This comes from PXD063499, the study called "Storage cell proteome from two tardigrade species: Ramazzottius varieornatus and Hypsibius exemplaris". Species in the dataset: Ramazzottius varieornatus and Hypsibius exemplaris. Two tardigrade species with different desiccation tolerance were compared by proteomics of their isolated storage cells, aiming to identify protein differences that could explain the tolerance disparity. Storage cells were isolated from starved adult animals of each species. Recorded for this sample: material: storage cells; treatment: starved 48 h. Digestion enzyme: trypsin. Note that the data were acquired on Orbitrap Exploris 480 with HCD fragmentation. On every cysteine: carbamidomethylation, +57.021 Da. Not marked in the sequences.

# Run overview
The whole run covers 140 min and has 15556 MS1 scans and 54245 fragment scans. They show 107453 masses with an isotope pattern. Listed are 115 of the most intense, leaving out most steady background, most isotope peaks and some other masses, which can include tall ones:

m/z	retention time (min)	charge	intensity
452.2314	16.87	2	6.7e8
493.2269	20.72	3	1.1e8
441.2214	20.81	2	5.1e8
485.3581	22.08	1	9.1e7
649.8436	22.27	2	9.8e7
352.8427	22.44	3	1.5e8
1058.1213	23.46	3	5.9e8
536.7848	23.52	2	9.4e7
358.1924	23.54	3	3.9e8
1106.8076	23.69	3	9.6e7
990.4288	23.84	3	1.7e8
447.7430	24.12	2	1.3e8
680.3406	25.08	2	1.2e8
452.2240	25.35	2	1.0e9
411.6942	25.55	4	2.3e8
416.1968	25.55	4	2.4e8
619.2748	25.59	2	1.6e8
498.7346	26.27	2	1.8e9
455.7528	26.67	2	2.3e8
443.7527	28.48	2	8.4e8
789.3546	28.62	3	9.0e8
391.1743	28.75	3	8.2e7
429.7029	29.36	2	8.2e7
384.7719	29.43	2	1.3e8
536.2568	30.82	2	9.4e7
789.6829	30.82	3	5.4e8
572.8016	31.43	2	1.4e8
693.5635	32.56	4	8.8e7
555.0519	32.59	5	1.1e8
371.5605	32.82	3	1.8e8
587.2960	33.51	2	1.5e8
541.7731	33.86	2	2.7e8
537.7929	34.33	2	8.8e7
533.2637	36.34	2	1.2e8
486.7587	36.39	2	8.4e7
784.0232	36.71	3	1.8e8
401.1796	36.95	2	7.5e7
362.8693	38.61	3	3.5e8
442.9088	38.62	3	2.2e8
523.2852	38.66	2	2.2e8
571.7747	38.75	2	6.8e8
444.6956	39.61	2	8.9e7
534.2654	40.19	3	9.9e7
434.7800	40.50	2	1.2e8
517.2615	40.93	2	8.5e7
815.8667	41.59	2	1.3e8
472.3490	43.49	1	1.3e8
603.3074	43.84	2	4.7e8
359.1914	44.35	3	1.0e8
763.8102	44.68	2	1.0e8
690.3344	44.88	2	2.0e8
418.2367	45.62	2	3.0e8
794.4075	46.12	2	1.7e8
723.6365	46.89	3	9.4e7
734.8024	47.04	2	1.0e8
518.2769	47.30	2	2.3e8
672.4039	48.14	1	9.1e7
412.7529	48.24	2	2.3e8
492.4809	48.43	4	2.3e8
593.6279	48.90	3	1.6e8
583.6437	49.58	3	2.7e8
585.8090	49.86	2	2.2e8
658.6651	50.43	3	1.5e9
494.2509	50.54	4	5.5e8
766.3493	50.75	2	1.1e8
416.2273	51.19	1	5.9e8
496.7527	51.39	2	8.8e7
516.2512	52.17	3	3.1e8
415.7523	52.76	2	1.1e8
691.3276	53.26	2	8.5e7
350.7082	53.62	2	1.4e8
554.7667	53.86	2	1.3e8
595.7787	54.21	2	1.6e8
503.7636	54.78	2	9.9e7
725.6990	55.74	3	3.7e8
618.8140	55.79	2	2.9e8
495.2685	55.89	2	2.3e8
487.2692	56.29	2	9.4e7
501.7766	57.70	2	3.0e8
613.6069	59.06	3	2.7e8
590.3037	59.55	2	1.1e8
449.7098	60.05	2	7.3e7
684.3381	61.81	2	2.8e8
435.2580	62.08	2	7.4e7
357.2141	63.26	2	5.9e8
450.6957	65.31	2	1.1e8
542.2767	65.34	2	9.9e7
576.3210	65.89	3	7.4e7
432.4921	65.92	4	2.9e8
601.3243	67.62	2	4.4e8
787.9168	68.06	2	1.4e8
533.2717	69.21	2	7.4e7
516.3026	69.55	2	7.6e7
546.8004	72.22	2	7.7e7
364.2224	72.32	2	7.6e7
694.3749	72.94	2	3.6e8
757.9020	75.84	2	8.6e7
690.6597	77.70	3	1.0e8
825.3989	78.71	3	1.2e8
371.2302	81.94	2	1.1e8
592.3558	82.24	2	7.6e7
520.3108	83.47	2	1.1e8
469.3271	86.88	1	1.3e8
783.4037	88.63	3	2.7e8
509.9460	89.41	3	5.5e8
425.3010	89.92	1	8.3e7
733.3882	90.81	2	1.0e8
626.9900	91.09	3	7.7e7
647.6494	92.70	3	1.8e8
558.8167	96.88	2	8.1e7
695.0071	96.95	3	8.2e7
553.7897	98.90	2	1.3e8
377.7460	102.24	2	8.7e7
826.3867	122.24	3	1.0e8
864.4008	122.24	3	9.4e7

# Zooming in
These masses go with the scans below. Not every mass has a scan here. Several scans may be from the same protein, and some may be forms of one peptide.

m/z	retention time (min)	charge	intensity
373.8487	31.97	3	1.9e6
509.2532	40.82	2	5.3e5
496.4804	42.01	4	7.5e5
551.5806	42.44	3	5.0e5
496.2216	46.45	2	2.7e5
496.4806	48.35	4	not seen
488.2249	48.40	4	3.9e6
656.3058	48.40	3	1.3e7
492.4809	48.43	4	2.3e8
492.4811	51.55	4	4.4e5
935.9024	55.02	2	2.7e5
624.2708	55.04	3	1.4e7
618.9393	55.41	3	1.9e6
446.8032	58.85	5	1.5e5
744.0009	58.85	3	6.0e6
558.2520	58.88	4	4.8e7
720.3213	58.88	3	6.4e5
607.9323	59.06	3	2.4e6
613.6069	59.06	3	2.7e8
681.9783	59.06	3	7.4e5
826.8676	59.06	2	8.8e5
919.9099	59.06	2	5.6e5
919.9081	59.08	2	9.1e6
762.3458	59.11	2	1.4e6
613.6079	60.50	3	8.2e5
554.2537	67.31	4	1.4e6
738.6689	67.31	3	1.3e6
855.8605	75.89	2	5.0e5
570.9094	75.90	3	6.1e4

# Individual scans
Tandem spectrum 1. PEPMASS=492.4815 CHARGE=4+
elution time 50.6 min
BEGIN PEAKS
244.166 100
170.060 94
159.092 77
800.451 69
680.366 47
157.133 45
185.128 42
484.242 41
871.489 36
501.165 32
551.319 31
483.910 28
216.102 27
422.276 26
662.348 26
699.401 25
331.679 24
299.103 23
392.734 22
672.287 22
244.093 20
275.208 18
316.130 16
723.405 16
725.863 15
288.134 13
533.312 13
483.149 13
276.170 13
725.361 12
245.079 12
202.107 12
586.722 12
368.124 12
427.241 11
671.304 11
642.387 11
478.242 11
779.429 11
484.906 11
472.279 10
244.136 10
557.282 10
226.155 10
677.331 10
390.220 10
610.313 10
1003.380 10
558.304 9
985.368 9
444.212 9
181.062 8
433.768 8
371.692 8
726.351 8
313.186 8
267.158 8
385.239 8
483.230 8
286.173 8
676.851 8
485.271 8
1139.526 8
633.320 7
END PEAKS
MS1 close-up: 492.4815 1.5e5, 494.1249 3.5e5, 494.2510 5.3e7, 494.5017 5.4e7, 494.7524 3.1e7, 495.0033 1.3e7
Top hit: WESDPSKDENVEEFKK
ID confidence: 0.99
Next best: none
What each peak is: immonium W at 159.092, y4-H2O++ at 267.158, y2 at 275.208, a2 at 288.134, internal-PSK at 313.186, b2 at 316.130, y5-H2O++ at 331.679, y6++ at 390.220, y3 at 422.276, y12+++ at 483.910, y12+++ isotope at 484.242, y4-H2O at 533.312, y4 at 551.319, y10++ at 633.320, y5-H2O at 662.348, internal-PSKDEN at 671.304, y5 at 680.366, y12++ at 725.361, y12++ isotope at 725.863, y6 at 779.429

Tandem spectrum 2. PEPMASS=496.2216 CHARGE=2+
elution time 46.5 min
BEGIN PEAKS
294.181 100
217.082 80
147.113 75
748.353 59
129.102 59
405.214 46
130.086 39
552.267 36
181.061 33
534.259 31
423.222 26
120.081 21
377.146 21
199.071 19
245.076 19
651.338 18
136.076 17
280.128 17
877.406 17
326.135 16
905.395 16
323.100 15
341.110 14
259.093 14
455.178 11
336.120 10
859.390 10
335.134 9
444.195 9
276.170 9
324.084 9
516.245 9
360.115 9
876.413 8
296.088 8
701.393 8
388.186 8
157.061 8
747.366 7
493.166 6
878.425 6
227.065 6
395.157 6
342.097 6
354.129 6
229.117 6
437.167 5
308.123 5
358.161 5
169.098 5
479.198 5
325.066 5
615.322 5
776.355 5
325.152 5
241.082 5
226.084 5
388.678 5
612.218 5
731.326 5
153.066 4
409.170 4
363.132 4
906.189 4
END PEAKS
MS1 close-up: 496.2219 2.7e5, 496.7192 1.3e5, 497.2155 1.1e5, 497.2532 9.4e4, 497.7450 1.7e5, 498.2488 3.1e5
Top hit: DE[Dehydrated]NVEEFK
ID confidence: 0.45
Next best: D[Dehydrated]ENVEEFK, 0.30; other, 0.25
What each peak is for the first candidate: immonium F at 120.081, y1-H2O at 129.102, y1-NH3 at 130.086, y1 at 147.113, a2 at 199.071, internal-E[Dehydrated]N at 226.084, b2 at 227.065, internal-VE at 229.117, internal-EE-H2O at 241.082, internal-EE at 259.093, y2-H2O at 276.170, y2 at 294.181, b3-H2O at 323.100, b3-NH3 at 324.084, internal-E[Dehydrated]NV at 325.152, b3 at 341.110, internal-VEE at 358.161, y3-H2O at 405.214, y3 at 423.222, y4-H2O at 534.259, y4 at 552.267, y5 at 651.338, y6-H2O at 747.366, y6-NH3 at 748.353, y7-NH3 at 859.390, y7 at 876.413

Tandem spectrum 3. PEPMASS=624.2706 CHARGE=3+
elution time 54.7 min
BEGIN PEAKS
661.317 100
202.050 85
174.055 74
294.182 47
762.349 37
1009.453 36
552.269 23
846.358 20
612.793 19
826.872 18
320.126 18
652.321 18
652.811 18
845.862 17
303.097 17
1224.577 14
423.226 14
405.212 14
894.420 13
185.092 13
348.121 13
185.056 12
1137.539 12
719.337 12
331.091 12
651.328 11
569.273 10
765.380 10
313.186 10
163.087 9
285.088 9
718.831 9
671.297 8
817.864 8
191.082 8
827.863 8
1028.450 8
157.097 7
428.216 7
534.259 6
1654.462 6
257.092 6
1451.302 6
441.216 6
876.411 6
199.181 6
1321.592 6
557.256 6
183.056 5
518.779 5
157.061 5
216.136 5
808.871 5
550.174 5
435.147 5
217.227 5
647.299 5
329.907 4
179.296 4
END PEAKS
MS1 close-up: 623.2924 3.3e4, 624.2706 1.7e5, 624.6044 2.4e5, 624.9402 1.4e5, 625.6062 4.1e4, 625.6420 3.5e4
Top hit: W[Dioxidation]ESDPSKDENVEEFK
ID confidence: 0.90
Next best: none
What each peak is: internal-PS-CO at 157.097, internal-PS at 185.092, a1 at 191.082, internal-SK at 216.136, y2 at 294.182, internal-PSK at 313.186, a2 at 320.126, b2 at 348.121, y3-H2O at 405.212, y3 at 423.226, internal-DPSK at 428.216, b3 at 435.147, y4-H2O at 534.259, b4 at 550.174, y4 at 552.269, internal-PSKDE at 557.256, y9++ at 569.273, y10++ at 612.793, y5 at 651.328, y11-H2O++ at 652.321, y11-NH3++ at 652.811, y11++ at 661.317, internal-PSKDEN at 671.297, y12++ at 718.831, y12++ isotope at 719.337, y13++ at 762.349, y6 at 765.380, y14-H2O++ at 817.864, y14++ at 826.872, y7-H2O at 876.411, y7 at 894.420, y8 at 1009.453, y9 at 1137.539, y10 at 1224.577

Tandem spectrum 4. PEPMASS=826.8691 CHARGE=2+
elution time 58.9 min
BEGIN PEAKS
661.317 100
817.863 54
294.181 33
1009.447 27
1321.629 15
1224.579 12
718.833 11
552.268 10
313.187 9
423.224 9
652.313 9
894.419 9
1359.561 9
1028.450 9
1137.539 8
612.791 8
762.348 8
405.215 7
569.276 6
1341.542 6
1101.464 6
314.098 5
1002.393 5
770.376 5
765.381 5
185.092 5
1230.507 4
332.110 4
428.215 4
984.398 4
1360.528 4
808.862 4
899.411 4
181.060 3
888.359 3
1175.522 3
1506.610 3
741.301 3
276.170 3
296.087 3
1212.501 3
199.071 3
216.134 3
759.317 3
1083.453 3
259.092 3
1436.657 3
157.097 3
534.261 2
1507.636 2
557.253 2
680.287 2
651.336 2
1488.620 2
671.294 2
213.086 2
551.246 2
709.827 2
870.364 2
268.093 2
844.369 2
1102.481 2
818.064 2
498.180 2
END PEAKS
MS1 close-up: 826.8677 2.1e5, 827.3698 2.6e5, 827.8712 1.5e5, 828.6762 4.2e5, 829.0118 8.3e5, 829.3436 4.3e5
Compared with scan 3, this peptide measures about 218.07 Da lighter. The peaks in common include scan 3's y8, y9, y9++, y10, y10++, y11++, y12++ and y13++. Moved by the same mass: that scan's b4 to 332.110 (b3 here).
Top hit: ESDPSKDENVEEFK
ID confidence: 0.99
Next best: none
What each peak is: internal-PS-CO at 157.097, internal-PS at 185.092, b2-H2O at 199.071, internal-DP at 213.086, internal-SK at 216.134, internal-EE at 259.092, y2-H2O at 276.170, y2 at 294.181, internal-PSK at 313.187, b3-H2O at 314.098, b3 at 332.110, y3-H2O at 405.215, y3 at 423.224, internal-DPSK at 428.215, b5-H2O at 498.180, y4-H2O at 534.261, b10++ at 551.246, y4 at 552.268, y9++ at 569.276, y10++ at 612.791, y5 at 651.336, y11-H2O++ at 652.313, y11++ at 661.317, b12++ at 680.287, y12-H2O++ at 709.827, y12++ at 718.833, b7-H2O at 741.301, b7 at 759.317, y13++ at 762.348, y6 at 765.381, p-H2O++ at 817.863, b8 at 888.359, y7 at 894.419, b9-H2O at 984.398, b9 at 1002.393, y8 at 1009.447, b10-H2O at 1083.453, b10 at 1101.464, y9 at 1137.539, b11-H2O at 1212.501, y10 at 1224.579, b11 at 1230.507, y11 at 1321.629, b12-H2O at 1341.542, b12 at 1359.561, y12 at 1436.657, b13-H2O at 1488.620, b13 at 1506.610

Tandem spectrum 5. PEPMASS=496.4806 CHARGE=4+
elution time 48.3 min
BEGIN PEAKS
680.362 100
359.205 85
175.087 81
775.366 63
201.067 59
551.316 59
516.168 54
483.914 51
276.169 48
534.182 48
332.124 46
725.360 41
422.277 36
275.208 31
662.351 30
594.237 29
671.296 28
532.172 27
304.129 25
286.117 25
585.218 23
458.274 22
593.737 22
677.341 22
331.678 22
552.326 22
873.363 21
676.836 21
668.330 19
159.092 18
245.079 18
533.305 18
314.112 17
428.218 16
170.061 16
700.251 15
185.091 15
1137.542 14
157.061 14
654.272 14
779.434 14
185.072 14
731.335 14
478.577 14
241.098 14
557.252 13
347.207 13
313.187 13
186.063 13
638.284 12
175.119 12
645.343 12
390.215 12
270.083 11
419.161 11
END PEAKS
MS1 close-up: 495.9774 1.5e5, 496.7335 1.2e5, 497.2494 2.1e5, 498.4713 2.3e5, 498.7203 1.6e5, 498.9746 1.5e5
Relative to scan 1, this peptide measures about 16.00 Da heavier. The peaks in common include scan 1's y2, y3, y4, y5, y6, y6++, y12++ and y12+++. Shifted by that mass: scan 1's b2 to 332.124.
Top hit: W[Oxidation]ESDPSKDENVEEFKK
ID confidence: 0.70
Next best: other, 0.30
What each peak is: immonium W at 159.092, a1 at 175.087, internal-PS at 185.091, internal-DE at 245.079, y2 at 275.208, internal-FK at 276.169, a2 at 304.129, internal-PSK at 313.187, b2-H2O at 314.112, y5-H2O++ at 331.678, b2 at 332.124, y6++ at 390.215, b3 at 419.161, y3 at 422.277, y12+++ at 483.914, b4-H2O at 516.168, y4-H2O at 533.305, b4 at 534.182, y4 at 551.316, b10-H2O++ at 593.737, b10-NH3++ at 594.237, y5-H2O at 662.351, y11-NH3++ at 668.330, internal-PSKDEN at 671.296, y11++ at 676.836, y11++ isotope at 677.341, y5 at 680.362, b6-H2O at 700.251, y12++ at 725.360, y6 at 779.434, y9 at 1137.542

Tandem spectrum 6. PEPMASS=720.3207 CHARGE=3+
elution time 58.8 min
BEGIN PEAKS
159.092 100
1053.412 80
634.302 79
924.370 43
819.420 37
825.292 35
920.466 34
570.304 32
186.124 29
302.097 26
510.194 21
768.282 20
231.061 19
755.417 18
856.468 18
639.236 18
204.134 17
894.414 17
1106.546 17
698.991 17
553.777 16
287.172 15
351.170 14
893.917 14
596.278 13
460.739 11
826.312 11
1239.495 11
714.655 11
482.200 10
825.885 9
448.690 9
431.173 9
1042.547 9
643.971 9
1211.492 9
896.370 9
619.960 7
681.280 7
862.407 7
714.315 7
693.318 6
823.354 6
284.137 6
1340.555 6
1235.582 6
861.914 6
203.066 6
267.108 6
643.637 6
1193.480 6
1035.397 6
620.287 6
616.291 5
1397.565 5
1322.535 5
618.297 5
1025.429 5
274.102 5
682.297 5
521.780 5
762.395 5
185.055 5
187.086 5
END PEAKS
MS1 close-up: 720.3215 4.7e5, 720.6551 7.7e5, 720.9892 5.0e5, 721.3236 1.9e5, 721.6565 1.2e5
Top hit: DDAAHEEGVEWTGKPWM[Oxidation]GK
ID confidence: 0.98
Next best: none
What each peak is: immonium W at 159.092, y2-H2O at 186.124, a2 at 203.066, y2 at 204.134, b2 at 231.061, internal-HE at 267.108, a3 at 274.102, internal-PW at 284.137, y3-CH4SO at 287.172, b3 at 302.097, y3 at 351.170, internal-PWM[Oxidation] at 431.173, y8++ at 460.739, a5 at 482.200, b5 at 510.194, y9-CH4SO++ at 521.780, y9++ at 553.777, y5-CH4SO at 570.304, y10++ at 618.297, y16+++ at 619.960, y5 at 634.302, b6 at 639.236, y17+++ at 643.637, y17+++ isotope at 643.971, p-CH4SO+++ at 698.991, p-H2O+++ at 714.315, p-NH3+++ at 714.655, y7-CH4SO at 755.417, y6 at 762.395, b7 at 768.282, y7 at 819.420, b8 at 825.292, y8-CH4SO at 856.468, y15-CH4SO++ at 861.914, y15++ at 893.917, y15++ isotope at 894.414, a9 at 896.370, y8 at 920.466, b9 at 924.370, b10-H2O at 1035.397, y9-CH4SO at 1042.547, b10 at 1053.412, y9 at 1106.546, a11 at 1211.492, y10 at 1235.582, b11 at 1239.495, b12-H2O at 1322.535, b12 at 1340.555, b13 at 1397.565

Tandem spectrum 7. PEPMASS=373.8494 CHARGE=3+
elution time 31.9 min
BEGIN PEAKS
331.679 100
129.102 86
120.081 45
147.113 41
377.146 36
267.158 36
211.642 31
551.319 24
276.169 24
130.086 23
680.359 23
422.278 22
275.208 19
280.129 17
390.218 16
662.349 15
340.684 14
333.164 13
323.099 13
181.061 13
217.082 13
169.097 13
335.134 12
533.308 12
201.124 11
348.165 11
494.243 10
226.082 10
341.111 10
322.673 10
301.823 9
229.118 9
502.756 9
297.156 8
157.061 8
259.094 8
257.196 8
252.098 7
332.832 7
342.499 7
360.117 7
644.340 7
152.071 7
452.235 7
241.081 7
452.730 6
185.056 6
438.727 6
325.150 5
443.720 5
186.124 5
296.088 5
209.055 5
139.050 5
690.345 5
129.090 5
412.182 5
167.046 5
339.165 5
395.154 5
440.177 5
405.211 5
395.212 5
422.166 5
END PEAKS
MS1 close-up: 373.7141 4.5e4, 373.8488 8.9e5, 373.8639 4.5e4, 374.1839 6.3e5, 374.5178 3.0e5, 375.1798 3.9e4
Against scan 1, this peptide measures about 847.37 Da lighter. The peaks in common include scan 1's y2, y3, y4, y5 and y6++.
Top hit: DE[Dehydrated]NVEEFKK
ID confidence: 0.75
Next best: D[Dehydrated]ENVEEFKK, 0.15
What each peak is for the first candidate: immonium F at 120.081, y1-H2O at 129.102, y1-NH3 at 130.086, y1 at 147.113, internal-VE-CO at 201.124, b2-H2O at 209.055, y3++ at 211.642, internal-E[Dehydrated]N at 226.082, internal-VE at 229.118, internal-EE-H2O at 241.081, y2-H2O at 257.196, internal-EE at 259.094, y4-H2O++ at 267.158, y2 at 275.208, internal-FK at 276.169, b3-H2O at 323.099, internal-E[Dehydrated]NV at 325.150, y5-H2O++ at 331.679, y5++ at 340.684, b3 at 341.111, y6++ at 390.218, internal-EFK at 405.211, a4 at 412.182, b4-H2O at 422.166, y3 at 422.278, y7-NH3++ at 438.727, b4 at 440.177, y8-NH3++ at 494.243, y8++ at 502.756, y4-H2O at 533.308, y4 at 551.319, y5-H2O at 662.349, y5 at 680.359

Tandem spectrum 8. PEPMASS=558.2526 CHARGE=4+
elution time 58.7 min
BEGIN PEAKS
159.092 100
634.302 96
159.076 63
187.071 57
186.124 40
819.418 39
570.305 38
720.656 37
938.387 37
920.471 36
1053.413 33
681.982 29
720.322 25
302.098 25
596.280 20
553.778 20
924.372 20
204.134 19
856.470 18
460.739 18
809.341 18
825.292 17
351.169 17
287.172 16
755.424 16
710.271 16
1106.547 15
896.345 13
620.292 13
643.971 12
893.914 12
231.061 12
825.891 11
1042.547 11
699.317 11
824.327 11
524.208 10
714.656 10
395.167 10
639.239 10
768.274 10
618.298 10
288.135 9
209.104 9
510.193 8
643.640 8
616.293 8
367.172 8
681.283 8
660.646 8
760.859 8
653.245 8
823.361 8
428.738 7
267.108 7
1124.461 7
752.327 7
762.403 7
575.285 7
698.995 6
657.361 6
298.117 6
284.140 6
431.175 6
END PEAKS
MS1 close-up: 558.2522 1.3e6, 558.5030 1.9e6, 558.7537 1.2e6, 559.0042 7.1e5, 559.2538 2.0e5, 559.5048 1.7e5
Relative to scan 6, this peptide measures about 71.04 Da heavier. The two peak together, so the shorter may have broken off the longer in the ion source. Recurring here: scan 6's y7, y8, y8++, y9, y9++, y10++, y15++ and y17+++. Shifted by that mass: that scan's b2 to 302.098 (b3 here), b6 to 710.271 (b7 here), b8 to 896.345 (b9 here), b10 to 1124.461 (b11 here).
Top hit: ADDAAHEEGVEWTGKPWM[Oxidation]GK
ID confidence: 0.95
Next best: none
What each peak is: a2 at 159.076, immonium W at 159.092, y2-H2O at 186.124, b2 at 187.071, y2 at 204.134, internal-AH at 209.104, internal-DD at 231.061, internal-HE at 267.108, internal-PW at 284.140, y3-CH4SO at 287.172, internal-WT at 288.135, b3 at 302.098, y3 at 351.169, internal-DAAH at 395.167, y8-CH4SO++ at 428.738, internal-PWM[Oxidation] at 431.175, y8++ at 460.739, y9++ at 553.778, y5-CH4SO at 570.305, y15+++ at 596.280, y10++ at 618.298, y5 at 634.302, y17+++ at 643.640, y17+++ isotope at 643.971, y18+++ at 681.982, b7 at 710.271, y19+++ at 720.322, y19+++ isotope at 720.656, y7-CH4SO at 755.424, y13++ at 760.859, y6 at 762.403, y7 at 819.418, y8-CH4SO at 856.470, y15++ at 893.914, b9 at 896.345, y8 at 920.471, y9-CH4SO at 1042.547, y9 at 1106.547, b11 at 1124.461

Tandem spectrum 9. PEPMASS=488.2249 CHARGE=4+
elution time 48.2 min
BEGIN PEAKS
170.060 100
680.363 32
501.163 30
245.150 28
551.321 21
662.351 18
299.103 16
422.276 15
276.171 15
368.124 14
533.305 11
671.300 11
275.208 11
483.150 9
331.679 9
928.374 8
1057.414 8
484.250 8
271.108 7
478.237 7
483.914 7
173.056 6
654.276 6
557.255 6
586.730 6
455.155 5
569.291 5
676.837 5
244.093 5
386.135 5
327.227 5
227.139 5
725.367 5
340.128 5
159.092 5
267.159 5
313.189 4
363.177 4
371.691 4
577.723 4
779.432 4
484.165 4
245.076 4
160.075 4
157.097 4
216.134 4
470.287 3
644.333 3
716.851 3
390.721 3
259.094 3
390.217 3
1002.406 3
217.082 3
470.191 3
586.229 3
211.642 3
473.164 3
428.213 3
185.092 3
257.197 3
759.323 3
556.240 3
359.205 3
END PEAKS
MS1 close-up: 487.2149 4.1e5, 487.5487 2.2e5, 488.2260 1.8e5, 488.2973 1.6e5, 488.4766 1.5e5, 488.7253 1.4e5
Top hit: none found

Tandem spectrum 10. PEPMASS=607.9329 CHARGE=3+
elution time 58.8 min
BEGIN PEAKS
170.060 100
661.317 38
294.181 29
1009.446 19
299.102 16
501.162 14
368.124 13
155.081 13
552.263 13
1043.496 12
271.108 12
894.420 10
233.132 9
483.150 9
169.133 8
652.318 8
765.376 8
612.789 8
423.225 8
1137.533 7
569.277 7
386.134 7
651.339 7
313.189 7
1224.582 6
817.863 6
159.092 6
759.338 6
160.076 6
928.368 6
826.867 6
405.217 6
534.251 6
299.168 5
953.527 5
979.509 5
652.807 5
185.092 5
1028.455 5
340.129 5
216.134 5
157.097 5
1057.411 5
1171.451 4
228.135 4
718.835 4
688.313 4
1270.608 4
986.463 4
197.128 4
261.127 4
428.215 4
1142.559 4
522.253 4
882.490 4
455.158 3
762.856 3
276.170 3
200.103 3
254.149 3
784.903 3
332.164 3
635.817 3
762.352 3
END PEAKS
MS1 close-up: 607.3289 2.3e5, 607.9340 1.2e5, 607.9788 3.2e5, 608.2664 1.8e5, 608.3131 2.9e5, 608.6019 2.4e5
Top hit: no reliable match

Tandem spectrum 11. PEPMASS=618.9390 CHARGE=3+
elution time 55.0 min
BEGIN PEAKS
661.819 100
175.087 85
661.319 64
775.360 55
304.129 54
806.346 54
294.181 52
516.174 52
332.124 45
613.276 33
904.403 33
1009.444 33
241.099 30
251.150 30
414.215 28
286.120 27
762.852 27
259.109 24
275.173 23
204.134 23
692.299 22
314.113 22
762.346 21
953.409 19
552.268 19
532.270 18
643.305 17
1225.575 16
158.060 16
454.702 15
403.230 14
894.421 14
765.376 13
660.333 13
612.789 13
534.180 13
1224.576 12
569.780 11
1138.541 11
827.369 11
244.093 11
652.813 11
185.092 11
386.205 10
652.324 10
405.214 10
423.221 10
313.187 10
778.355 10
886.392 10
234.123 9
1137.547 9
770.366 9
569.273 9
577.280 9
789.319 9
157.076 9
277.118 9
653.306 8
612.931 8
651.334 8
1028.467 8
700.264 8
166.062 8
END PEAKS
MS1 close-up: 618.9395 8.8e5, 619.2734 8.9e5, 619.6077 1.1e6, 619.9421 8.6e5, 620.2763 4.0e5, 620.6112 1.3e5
Relative to scan 3, the neutral mass is about 15.99 Da lighter. Shared peaks include that scan's y7, y8, y9, y9++, y10, y10++, y11++ and y13++. Shifted by that mass: that scan's b2 to 332.124, b4 to 534.180.
Top hit: W[Oxidation]ESDPSKDENVEEFK
ID confidence: 0.75
Next best: other, 0.25
What each peak is: a1 at 175.087, internal-PS at 185.092, internal-EN at 244.093, internal-EF-H2O at 259.109, internal-EF at 277.118, y2 at 294.181, a2 at 304.129, internal-PSK at 313.187, b2-H2O at 314.113, b2 at 332.124, y3-H2O at 405.214, y3 at 423.221, b4-H2O at 516.174, b4 at 534.180, y4 at 552.268, y9++ at 569.273, y9++ isotope at 569.780, y10++ at 612.789, p-H2O+++ at 612.931, y5 at 651.334, y11++ at 661.319, y11++ isotope at 661.819, b6-H2O at 700.264, y13++ at 762.346, y13++ isotope at 762.852, y6 at 765.376, y7 at 894.421, y8 at 1009.444, y9 at 1137.547, y9 isotope at 1138.541, y10 at 1224.576, y10 isotope at 1225.575

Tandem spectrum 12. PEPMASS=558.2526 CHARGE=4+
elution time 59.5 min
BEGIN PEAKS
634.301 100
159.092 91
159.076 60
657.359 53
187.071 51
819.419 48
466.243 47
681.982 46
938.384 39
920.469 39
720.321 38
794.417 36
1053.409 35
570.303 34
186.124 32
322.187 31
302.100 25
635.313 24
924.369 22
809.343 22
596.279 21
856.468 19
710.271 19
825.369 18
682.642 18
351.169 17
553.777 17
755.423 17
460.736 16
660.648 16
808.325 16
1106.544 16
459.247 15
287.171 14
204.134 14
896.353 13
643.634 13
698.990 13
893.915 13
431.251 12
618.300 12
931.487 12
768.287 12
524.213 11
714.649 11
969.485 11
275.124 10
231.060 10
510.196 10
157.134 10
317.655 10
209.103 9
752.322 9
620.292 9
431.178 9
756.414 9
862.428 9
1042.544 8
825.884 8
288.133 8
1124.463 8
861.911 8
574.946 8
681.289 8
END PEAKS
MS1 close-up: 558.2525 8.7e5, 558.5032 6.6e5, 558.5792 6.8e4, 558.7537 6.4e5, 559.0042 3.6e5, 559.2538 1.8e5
Same precursor as scan 8. The peaks in common include scan 8's y9, y9++, y10++, y15++, y15+++, y17+++, y18+++ and y19+++.
Top hit: ADDAAHEEGVEWTGKPWM[Oxidation]GK
ID confidence: 0.95
Next best: none
What each peak is: a2 at 159.076, immonium W at 159.092, y2-H2O at 186.124, b2 at 187.071, y2 at 204.134, internal-AH at 209.103, internal-DD at 231.060, y3-CH4SO at 287.171, internal-WT at 288.133, b3 at 302.100, y5++ at 317.655, y3 at 351.169, internal-PWM[Oxidation] at 431.178, y8++ at 460.736, y9++ at 553.777, y5-CH4SO at 570.303, y15+++ at 596.279, y10++ at 618.300, y5 at 634.301, y17+++ at 643.634, y18+++ at 681.982, b7 at 710.271, y19+++ at 720.321, y7-CH4SO at 755.423, y7 at 819.419, y8-CH4SO at 856.468, y15-CH4SO++ at 861.911, y15++ at 893.915, b9 at 896.353, y8 at 920.469, y9-CH4SO at 1042.544, y9 at 1106.544, b11 at 1124.463

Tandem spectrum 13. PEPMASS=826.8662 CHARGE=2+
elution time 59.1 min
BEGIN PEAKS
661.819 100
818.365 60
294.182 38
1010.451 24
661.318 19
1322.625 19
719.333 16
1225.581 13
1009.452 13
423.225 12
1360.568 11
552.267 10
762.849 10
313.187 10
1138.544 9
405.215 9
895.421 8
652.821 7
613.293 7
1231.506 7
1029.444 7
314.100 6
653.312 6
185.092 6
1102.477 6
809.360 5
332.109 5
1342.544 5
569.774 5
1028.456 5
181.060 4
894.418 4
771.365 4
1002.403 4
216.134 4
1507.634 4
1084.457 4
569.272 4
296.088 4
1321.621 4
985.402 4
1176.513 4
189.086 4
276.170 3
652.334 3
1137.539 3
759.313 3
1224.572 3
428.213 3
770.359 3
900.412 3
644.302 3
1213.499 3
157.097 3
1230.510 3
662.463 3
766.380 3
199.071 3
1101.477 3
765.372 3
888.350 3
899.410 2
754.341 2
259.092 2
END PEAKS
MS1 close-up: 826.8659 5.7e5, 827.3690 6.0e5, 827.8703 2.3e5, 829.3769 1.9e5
Same precursor as scan 4 and at about the same time. Recurring here: that scan's y6, y7, y8, y9, y9++, y10, y11 and y11++.
Top hit: ESDPSKDENVEEFK
ID confidence: 0.99
Next best: none
What each peak is: a2 at 189.086, b2-H2O at 199.071, y2-H2O at 276.170, y2 at 294.182, internal-PSK at 313.187, b3-H2O at 314.100, b3 at 332.109, y3-H2O at 405.215, y3 at 423.225, internal-DPSK at 428.213, y4 at 552.267, y9++ at 569.272, y9++ isotope at 569.774, y11++ at 661.318, b7 at 759.313, y6 at 765.372, p-NH3++ at 818.365, b8 at 888.350, y7 at 894.418, b9 at 1002.403, y8 at 1009.452, b10-NH3 at 1084.457, b10 at 1101.477, y9 at 1137.539, b11-NH3 at 1213.499, y10 at 1224.572, b11 at 1230.510, y11 at 1321.621, b12-NH3 at 1342.544

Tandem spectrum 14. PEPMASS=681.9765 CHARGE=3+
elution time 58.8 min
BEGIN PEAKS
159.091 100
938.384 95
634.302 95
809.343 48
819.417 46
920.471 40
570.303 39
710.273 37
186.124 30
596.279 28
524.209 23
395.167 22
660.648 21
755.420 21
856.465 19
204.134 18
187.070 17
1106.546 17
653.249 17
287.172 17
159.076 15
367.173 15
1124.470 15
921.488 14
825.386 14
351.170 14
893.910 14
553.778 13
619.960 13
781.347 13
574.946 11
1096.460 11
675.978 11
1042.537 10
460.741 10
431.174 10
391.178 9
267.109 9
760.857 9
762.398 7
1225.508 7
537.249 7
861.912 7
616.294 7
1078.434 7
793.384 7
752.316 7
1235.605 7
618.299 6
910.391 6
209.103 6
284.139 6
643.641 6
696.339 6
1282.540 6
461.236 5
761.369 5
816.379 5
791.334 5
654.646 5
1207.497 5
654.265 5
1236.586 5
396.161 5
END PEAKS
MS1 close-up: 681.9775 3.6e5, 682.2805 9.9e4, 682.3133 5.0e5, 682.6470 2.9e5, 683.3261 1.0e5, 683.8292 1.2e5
Compared with scan 6, the neutral mass is about 115.03 Da lighter. Shared peaks include scan 6's y8++, y9, y9++, y10, y10++, y15++, y16+++ and y17+++. Shifted by that mass: that scan's b3 to 187.070 (b2 here), b5 to 395.167 (b4 here), b6 to 524.209 (b5 here), b7 to 653.249 (b6 here), b8 to 710.273 (b7 here).
Top hit: DAAHEEGVEWTGKPWM[Oxidation]GK
ID confidence: 0.98
Next best: none
What each peak is: a2 at 159.076, immonium W at 159.091, y2-H2O at 186.124, b2 at 187.070, y2 at 204.134, internal-AH at 209.103, internal-HE at 267.109, internal-PW at 284.139, y3-CH4SO at 287.172, y3 at 351.170, a4 at 367.173, b4 at 395.167, internal-PWM[Oxidation] at 431.174, y8++ at 460.741, b5 at 524.209, y4 at 537.249, y9++ at 553.778, y5-CH4SO at 570.303, y15+++ at 596.279, y10++ at 618.299, y16+++ at 619.960, y5 at 634.302, y17+++ at 643.641, b6 at 653.249, p-CH4SO+++ at 660.648, p-H2O+++ at 675.978, y12++ at 696.339, b7 at 710.273, y7-CH4SO at 755.420, y13++ at 760.857, y6 at 762.398, a8 at 781.347, b8-H2O at 791.334, y14-CH4SO++ at 793.384, b8 at 809.343, y14-H2O++ at 816.379, y7 at 819.417, y14++ at 825.386, y8-CH4SO at 856.465, y15-CH4SO++ at 861.912, y15++ at 893.910, a9 at 910.391, y8 at 920.471, b9 at 938.384, y9 at 1106.546, b10 at 1124.470, b11-H2O at 1207.497, b11 at 1225.508, y10 at 1235.605, b12 at 1282.540

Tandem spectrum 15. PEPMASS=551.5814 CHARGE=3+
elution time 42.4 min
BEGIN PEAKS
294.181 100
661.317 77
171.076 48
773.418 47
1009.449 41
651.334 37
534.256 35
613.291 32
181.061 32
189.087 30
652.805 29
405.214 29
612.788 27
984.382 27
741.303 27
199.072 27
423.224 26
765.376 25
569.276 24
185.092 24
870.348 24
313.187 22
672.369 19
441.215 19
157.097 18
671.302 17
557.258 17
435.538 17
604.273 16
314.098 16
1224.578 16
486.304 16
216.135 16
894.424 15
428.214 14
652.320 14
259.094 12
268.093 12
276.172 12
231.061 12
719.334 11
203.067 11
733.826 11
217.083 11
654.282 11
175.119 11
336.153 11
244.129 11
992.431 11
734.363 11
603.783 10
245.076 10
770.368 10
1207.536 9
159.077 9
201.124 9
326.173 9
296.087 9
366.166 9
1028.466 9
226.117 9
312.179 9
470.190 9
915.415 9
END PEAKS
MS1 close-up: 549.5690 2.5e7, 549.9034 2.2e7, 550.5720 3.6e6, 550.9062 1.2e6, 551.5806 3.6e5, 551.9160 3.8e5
The same neutral mass as scan 4, at another charge, but 17 min earlier. Recurring here: scan 4's y5, y6, y7, y8, y9++, y10, y10++ and y11++.
Top hit: ESDPSKDENVEEFK
ID confidence: 0.99
Next best: none
What each peak is: internal-PS-CO at 157.097, internal-PS at 185.092, a2 at 189.087, b2-H2O at 199.072, internal-SD at 203.067, internal-SK at 216.135, b2 at 217.083, internal-KD at 244.129, internal-DE at 245.076, internal-EE at 259.094, y2-H2O at 276.172, y2 at 294.181, internal-PSK at 313.187, b3-H2O at 314.098, y5++ at 326.173, y3-H2O at 405.214, y3 at 423.224, internal-DPSK at 428.214, y11+++ at 441.215, y4-H2O at 534.256, internal-PSKDE at 557.258, y9++ at 569.276, y10-H2O++ at 603.783, y10-NH3++ at 604.273, y10++ at 612.788, y10++ isotope at 613.291, y5 at 651.334, y11-H2O++ at 652.320, y11-NH3++ at 652.805, y11++ at 661.317, internal-PSKDEN at 671.302, b7-H2O at 741.303, y6 at 765.376, b8-H2O at 870.348, y7 at 894.424, b9-H2O at 984.382, y8-NH3 at 992.431, y8 at 1009.449, y10-NH3 at 1207.536, y10 at 1224.578

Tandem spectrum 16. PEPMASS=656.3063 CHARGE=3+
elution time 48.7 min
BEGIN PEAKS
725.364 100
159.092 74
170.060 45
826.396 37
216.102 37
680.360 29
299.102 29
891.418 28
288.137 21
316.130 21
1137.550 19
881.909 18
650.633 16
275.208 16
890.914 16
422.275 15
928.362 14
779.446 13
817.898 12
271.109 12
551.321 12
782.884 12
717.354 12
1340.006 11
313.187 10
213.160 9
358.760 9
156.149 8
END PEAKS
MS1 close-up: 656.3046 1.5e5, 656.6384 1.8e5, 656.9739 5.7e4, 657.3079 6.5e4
The same neutral mass as scan 1, at another charge, but 2 min earlier. Shared peaks include that scan's b2, y2, y3, y4, y5 and y12++.
Top hit: WESDPSKDENVEEFKK
ID confidence: 0.99
Next best: none
What each peak is: immonium W at 159.092, y2 at 275.208, a2 at 288.137, internal-PSK at 313.187, b2 at 316.130, y3 at 422.275, y4 at 551.321, p-NH3+++ at 650.633, y5 at 680.360, y12++ at 725.364, y13++ at 782.884, y14++ at 826.396, y15-H2O++ at 881.909, y15++ at 890.914, y15++ isotope at 891.418, b8-NH3 at 928.362, y9 at 1137.550

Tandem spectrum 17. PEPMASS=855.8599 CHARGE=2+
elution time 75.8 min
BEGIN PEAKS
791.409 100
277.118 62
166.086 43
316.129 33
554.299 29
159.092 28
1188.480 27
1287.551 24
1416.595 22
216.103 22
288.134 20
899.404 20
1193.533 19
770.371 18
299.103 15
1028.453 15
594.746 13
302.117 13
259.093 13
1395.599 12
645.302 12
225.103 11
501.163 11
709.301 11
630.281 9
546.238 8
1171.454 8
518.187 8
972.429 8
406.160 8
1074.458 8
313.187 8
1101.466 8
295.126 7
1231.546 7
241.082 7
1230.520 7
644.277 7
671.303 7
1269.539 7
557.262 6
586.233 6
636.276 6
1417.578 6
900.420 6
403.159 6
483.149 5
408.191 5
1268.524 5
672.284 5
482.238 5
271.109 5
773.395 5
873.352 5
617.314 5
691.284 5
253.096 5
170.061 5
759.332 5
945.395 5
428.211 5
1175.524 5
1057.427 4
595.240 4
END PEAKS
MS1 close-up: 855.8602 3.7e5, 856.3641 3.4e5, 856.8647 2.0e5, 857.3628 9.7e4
Against scan 1, this peptide measures about 256.19 Da lighter. Shared peaks include that scan's b2. Moved by the same mass: that scan's y3 to 166.086 (y1 here), y4 to 295.126 (y2 here).
Top hit: WESDPSKDENVEEF
ID confidence: 0.99
Next best: none
What each peak is: immonium W at 159.092, y1 at 166.086, internal-EE-H2O at 241.082, internal-EE at 259.093, y2-H2O at 277.118, a2 at 288.134, y2 at 295.126, internal-PSK at 313.187, b2 at 316.129, b3 at 403.159, y3-H2O at 406.160, internal-DPSK at 428.211, b4 at 518.187, b10-NH3++ at 586.233, b10++ at 594.746, b11++ at 644.277, internal-PSKDEN at 671.303, b8 at 945.395, b10-NH3 at 1171.454, y10-H2O at 1175.524, b10 at 1188.480, y10 at 1193.533, b11-H2O at 1269.539, b11 at 1287.551, y12 at 1395.599, b12 at 1416.595

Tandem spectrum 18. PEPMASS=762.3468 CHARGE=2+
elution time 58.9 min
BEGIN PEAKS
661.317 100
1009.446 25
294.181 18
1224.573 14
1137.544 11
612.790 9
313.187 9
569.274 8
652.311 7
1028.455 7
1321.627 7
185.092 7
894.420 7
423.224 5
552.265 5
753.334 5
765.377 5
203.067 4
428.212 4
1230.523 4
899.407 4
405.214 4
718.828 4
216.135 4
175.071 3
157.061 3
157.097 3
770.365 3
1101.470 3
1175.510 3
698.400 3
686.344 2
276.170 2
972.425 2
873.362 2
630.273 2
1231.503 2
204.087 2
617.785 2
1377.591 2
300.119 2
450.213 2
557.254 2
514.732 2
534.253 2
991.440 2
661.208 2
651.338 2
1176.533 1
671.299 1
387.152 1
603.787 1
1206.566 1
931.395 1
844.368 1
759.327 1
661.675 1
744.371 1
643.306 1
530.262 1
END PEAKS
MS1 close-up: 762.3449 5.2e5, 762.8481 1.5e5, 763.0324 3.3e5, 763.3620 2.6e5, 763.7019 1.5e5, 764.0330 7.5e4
Compared with scan 13, the neutral mass is about 129.04 Da lighter. Recurring here: scan 13's y6, y7, y8, y9, y9++, y10, y11 and y11++. Shifted by that mass: that scan's b3 to 203.067 (b2 here), b7 to 630.273 (b6 here), b9 to 873.362 (b8 here), b10 to 972.425 (b9 here), b11 to 1101.470 (b10 here).
Top hit: SDPSKDENVEEFK
ID confidence: 0.99
Next best: none
What each peak is: internal-PS-CO at 157.097, a2 at 175.071, internal-PS at 185.092, b2 at 203.067, internal-SK at 216.135, y2-H2O at 276.170, y2 at 294.181, b3 at 300.119, internal-PSK at 313.187, b4 at 387.152, y3-H2O at 405.214, y3 at 423.224, internal-DPSK at 428.212, y4-H2O at 534.253, y4 at 552.265, internal-PSKDE at 557.254, y9++ at 569.274, y10-H2O++ at 603.787, y10++ at 612.790, b6 at 630.273, y5 at 651.338, y11-H2O++ at 652.311, y11++ at 661.317, internal-PSKDEN at 671.299, y12++ at 718.828, p-H2O++ at 753.334, y6 at 765.377, b8 at 873.362, y7 at 894.420, b9 at 972.425, y8-H2O at 991.440, y8 at 1009.446, b10 at 1101.470, y9 at 1137.544, y10-H2O at 1206.566, y10 at 1224.573, b11 at 1230.523, y11 at 1321.627, b12 at 1377.591

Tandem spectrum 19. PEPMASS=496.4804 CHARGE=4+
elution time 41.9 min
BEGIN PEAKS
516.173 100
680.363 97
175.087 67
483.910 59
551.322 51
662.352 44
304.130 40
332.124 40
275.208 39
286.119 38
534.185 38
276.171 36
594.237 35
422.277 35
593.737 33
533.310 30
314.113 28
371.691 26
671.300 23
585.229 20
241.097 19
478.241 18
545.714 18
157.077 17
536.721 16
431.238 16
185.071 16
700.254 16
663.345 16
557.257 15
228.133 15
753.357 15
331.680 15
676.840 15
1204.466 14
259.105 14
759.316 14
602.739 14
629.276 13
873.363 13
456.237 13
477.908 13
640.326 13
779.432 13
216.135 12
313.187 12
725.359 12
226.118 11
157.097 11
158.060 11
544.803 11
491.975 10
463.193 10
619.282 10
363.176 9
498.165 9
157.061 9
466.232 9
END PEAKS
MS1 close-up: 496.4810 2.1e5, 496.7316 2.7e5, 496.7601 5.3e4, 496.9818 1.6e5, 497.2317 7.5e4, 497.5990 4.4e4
Compared with scan 16, this peptide measures about 16.00 Da heavier. The peaks in common include that scan's y2, y3, y4, y5 and y12++. Moved by the same mass: that scan's b2 to 332.124.
Top hit: W[Oxidation]ESDPSKDENVEEFKK
ID confidence: 0.75
Next best: other, 0.25
What each peak is: a1 at 175.087, internal-SK at 216.135, y2 at 275.208, internal-FK at 276.171, a2 at 304.130, internal-PSK at 313.187, b2-H2O at 314.113, y5-H2O++ at 331.680, b2 at 332.124, y3 at 422.277, y12+++ at 483.910, p-H2O++++ at 491.975, b4-H2O at 516.173, y4-H2O at 533.310, b4 at 534.185, b9-H2O++ at 536.721, b9++ at 545.714, y4 at 551.322, internal-PSKDE at 557.257, b10-H2O++ at 593.737, b10-NH3++ at 594.237, b10++ at 602.739, y5-H2O at 662.352, y5-NH3 at 663.345, internal-PSKDEN at 671.300, y11++ at 676.840, y5 at 680.363, b6-H2O at 700.254, y12++ at 725.359, y6 at 779.432, b10 at 1204.466

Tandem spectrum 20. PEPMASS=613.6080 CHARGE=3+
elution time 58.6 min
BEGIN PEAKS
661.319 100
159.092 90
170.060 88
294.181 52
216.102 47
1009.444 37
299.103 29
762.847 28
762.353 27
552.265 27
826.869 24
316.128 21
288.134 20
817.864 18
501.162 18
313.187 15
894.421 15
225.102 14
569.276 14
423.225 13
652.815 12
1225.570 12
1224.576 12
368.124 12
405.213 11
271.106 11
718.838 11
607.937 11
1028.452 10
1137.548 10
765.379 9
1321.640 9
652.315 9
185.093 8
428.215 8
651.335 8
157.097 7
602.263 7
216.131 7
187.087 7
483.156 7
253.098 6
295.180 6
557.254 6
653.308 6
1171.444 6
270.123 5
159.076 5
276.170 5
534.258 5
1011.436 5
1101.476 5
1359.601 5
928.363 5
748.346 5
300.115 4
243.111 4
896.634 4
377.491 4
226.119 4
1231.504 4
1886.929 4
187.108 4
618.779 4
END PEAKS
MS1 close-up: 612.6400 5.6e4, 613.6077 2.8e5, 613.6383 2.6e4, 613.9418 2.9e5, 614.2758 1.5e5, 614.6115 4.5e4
Relative to scan 3, the neutral mass is about 31.99 Da lighter. Shared peaks include scan 3's y8, y9, y9++, y10, y11++, y12++, y13++ and y14++. Moved by the same mass: that scan's b2 to 316.128.
Top hit: WESDPSKDENVEEFK
ID confidence: 0.99
Next best: none
What each peak is: internal-PS-CO at 157.097, immonium W at 159.092, internal-PS at 185.093, y2-H2O at 276.170, a2 at 288.134, y2 at 294.181, internal-PSK at 313.187, b2 at 316.128, y3-H2O at 405.213, y3 at 423.225, internal-DPSK at 428.215, y4-H2O at 534.258, y4 at 552.265, internal-PSKDE at 557.254, y9++ at 569.276, p-NH3+++ at 607.937, y5 at 651.335, y11-H2O++ at 652.315, y11-H2O++ isotope at 652.815, y11++ at 661.319, y12++ at 718.838, y6-NH3 at 748.346, y13++ at 762.353, y6 at 765.379, y14-H2O++ at 817.864, y14++ at 826.869, y7 at 894.421, b8-NH3 at 928.363, y8 at 1009.444, y9 at 1137.548, b10-NH3 at 1171.444, y10 at 1224.576, y10 isotope at 1225.570, y11 at 1321.640

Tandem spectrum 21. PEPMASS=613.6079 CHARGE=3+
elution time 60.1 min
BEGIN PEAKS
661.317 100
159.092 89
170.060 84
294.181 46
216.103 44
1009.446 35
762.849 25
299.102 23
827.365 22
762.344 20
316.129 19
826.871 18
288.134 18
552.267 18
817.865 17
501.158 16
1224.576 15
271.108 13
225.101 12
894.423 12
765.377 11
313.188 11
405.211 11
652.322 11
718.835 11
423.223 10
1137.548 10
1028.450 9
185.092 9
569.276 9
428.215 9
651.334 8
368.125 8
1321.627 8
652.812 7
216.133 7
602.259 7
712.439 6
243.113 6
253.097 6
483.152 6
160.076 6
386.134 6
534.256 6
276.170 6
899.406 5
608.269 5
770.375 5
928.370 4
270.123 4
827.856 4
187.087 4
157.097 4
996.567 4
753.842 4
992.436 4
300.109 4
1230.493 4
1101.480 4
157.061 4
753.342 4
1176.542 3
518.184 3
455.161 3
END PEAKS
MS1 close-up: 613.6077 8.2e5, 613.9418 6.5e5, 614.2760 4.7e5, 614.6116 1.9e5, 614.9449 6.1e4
The same precursor as scan 20, but 2 min later. The peaks in common include that scan's y9, y9++, y10, y11, y11++, y12++, y13++ and y14++.
Top hit: WESDPSKDENVEEFK
ID confidence: 0.99
Next best: none
What each peak is: internal-PS-CO at 157.097, immonium W at 159.092, internal-PS at 185.092, internal-SK at 216.133, y2-H2O at 276.170, a2 at 288.134, y2 at 294.181, internal-PSK at 313.188, b2 at 316.129, y3-H2O at 405.211, y3 at 423.223, internal-DPSK at 428.215, b4 at 518.184, y4-H2O at 534.256, y4 at 552.267, y9++ at 569.276, y5 at 651.334, y11-NH3++ at 652.812, y11++ at 661.317, y12++ at 718.835, y13-H2O++ at 753.342, y13-H2O++ isotope at 753.842, y13++ at 762.344, y13++ isotope at 762.849, y6 at 765.377, y14-H2O++ at 817.865, y14++ at 826.871, y7 at 894.423, b8-NH3 at 928.370, y8 at 1009.446, y9 at 1137.548, y10 at 1224.576, y11 at 1321.627

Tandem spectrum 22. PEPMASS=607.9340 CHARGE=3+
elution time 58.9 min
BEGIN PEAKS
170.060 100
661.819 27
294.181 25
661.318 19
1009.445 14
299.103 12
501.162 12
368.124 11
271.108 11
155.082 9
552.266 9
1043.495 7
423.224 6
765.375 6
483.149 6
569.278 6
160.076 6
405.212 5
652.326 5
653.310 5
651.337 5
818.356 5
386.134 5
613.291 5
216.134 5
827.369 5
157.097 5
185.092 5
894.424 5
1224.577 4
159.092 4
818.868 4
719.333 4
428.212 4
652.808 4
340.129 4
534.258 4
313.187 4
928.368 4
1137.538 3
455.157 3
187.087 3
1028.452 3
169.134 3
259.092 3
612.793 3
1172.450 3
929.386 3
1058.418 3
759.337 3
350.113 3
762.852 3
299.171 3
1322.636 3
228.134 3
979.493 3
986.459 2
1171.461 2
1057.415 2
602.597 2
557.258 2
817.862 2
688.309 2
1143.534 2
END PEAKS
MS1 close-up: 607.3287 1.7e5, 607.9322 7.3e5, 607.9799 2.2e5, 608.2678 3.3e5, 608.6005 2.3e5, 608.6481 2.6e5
Top hit: unknown

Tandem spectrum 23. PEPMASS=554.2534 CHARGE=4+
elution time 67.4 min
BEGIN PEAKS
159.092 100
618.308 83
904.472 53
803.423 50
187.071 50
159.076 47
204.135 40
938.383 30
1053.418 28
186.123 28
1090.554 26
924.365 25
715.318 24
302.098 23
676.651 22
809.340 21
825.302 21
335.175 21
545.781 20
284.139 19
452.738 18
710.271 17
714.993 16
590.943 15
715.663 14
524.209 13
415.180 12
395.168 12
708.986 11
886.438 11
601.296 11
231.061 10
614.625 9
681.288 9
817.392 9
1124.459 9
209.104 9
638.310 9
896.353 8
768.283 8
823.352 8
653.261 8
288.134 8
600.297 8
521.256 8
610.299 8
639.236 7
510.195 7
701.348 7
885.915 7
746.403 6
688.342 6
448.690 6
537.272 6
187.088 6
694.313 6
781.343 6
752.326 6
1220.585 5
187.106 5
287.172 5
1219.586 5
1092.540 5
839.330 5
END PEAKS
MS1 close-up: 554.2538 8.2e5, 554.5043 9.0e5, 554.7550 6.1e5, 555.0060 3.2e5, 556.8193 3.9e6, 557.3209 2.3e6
Compared with scan 8, this peptide measures about 16.00 Da lighter. Recurring here: that scan's b2, b3, b7, b9, b11 and y2. Shifted by that mass: scan 8's y3 to 335.175, y5 to 618.308, y6 to 746.403, y7 to 803.423, y8 to 904.472.
Top hit: ADDAAHEEGVEWTGKPWMGK
ID confidence: 0.99
Next best: none
What each peak is: a2 at 159.076, immonium W at 159.092, y2-H2O at 186.123, b2 at 187.071, y2-NH3 at 187.106, y2 at 204.135, internal-AH at 209.104, internal-DD at 231.061, internal-PW at 284.139, internal-TGK at 287.172, internal-WT at 288.134, b3 at 302.098, y3 at 335.175, internal-DAAH at 395.168, internal-PWM at 415.180, y8++ at 452.738, y4 at 521.256, y9-NH3++ at 537.272, y9++ at 545.781, y15+++ at 590.943, y10-H2O++ at 601.296, y10++ at 610.299, y16+++ at 614.625, y5 at 618.308, y17+++ at 638.310, y18+++ at 676.651, y12++ at 688.342, b7 at 710.271, y19+++ at 714.993, y6 at 746.403, y7 at 803.423, y14++ at 817.392, b8 at 839.330, y15++ at 885.915, b9 at 896.353, y8 at 904.472, y9 at 1090.554, b11 at 1124.459, y10 at 1219.586, y10 isotope at 1220.585

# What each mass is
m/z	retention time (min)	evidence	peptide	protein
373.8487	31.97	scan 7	DE[Dehydrated]NVEEFKK (site uncertain)	SAHS2
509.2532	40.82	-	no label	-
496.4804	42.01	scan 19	W[Oxidation]ESDPSKDENVEEFKK (uncertain)	SAHS2, if the peptide is right
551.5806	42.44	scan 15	ESDPSKDENVEEFK	SAHS2
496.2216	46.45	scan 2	DE[Dehydrated]NVEEFK (only a guess)	SAHS2, if the peptide is right
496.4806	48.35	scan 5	W[Oxidation]ESDPSKDENVEEFKK (uncertain)	SAHS2, if the peptide is right
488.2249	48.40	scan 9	no label	-
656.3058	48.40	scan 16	WESDPSKDENVEEFKK	SAHS2
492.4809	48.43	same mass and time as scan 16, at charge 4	WESDPSKDENVEEFKK	SAHS2
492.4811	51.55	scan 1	WESDPSKDENVEEFKK	SAHS2
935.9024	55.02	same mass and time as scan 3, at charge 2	W[Dioxidation]ESDPSKDENVEEFK	SAHS2
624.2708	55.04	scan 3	W[Dioxidation]ESDPSKDENVEEFK	SAHS2
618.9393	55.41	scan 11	W[Oxidation]ESDPSKDENVEEFK (uncertain)	SAHS2, if the peptide is right
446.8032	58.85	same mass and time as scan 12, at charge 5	ADDAAHEEGVEWTGKPWM[Oxidation]GK	SAHS2
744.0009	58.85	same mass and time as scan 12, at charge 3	ADDAAHEEGVEWTGKPWM[Oxidation]GK	SAHS2
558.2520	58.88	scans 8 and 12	ADDAAHEEGVEWTGKPWM[Oxidation]GK	SAHS2
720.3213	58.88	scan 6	DDAAHEEGVEWTGKPWM[Oxidation]GK	SAHS2
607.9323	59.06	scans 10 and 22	no label	-
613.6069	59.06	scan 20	WESDPSKDENVEEFK	SAHS2
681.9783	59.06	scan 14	DAAHEEGVEWTGKPWM[Oxidation]GK	SAHS2
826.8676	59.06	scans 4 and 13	ESDPSKDENVEEFK	SAHS2
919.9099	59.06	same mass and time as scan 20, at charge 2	WESDPSKDENVEEFK	SAHS2
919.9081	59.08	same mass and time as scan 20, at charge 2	WESDPSKDENVEEFK	SAHS2
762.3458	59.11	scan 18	SDPSKDENVEEFK	SAHS2
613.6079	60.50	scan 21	WESDPSKDENVEEFK	SAHS2
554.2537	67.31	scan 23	ADDAAHEEGVEWTGKPWMGK	SAHS2
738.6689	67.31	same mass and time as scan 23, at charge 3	ADDAAHEEGVEWTGKPWMGK	SAHS2
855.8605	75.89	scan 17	WESDPSKDENVEEF	SAHS2
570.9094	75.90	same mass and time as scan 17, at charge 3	WESDPSKDENVEEF	SAHS2

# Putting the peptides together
- Scans 1, 3, 4, 6, 7, 8, 12, 13, 14, 15, 16, 17, 18, 20, 21 and 23: 9 peptides of Secretory-abundant heat soluble protein 2 (SAHS2, J7MAN2). These scans cover residues 20-55 of its 174 residues. Scans 2, 5, 11 and 19 may belong here too.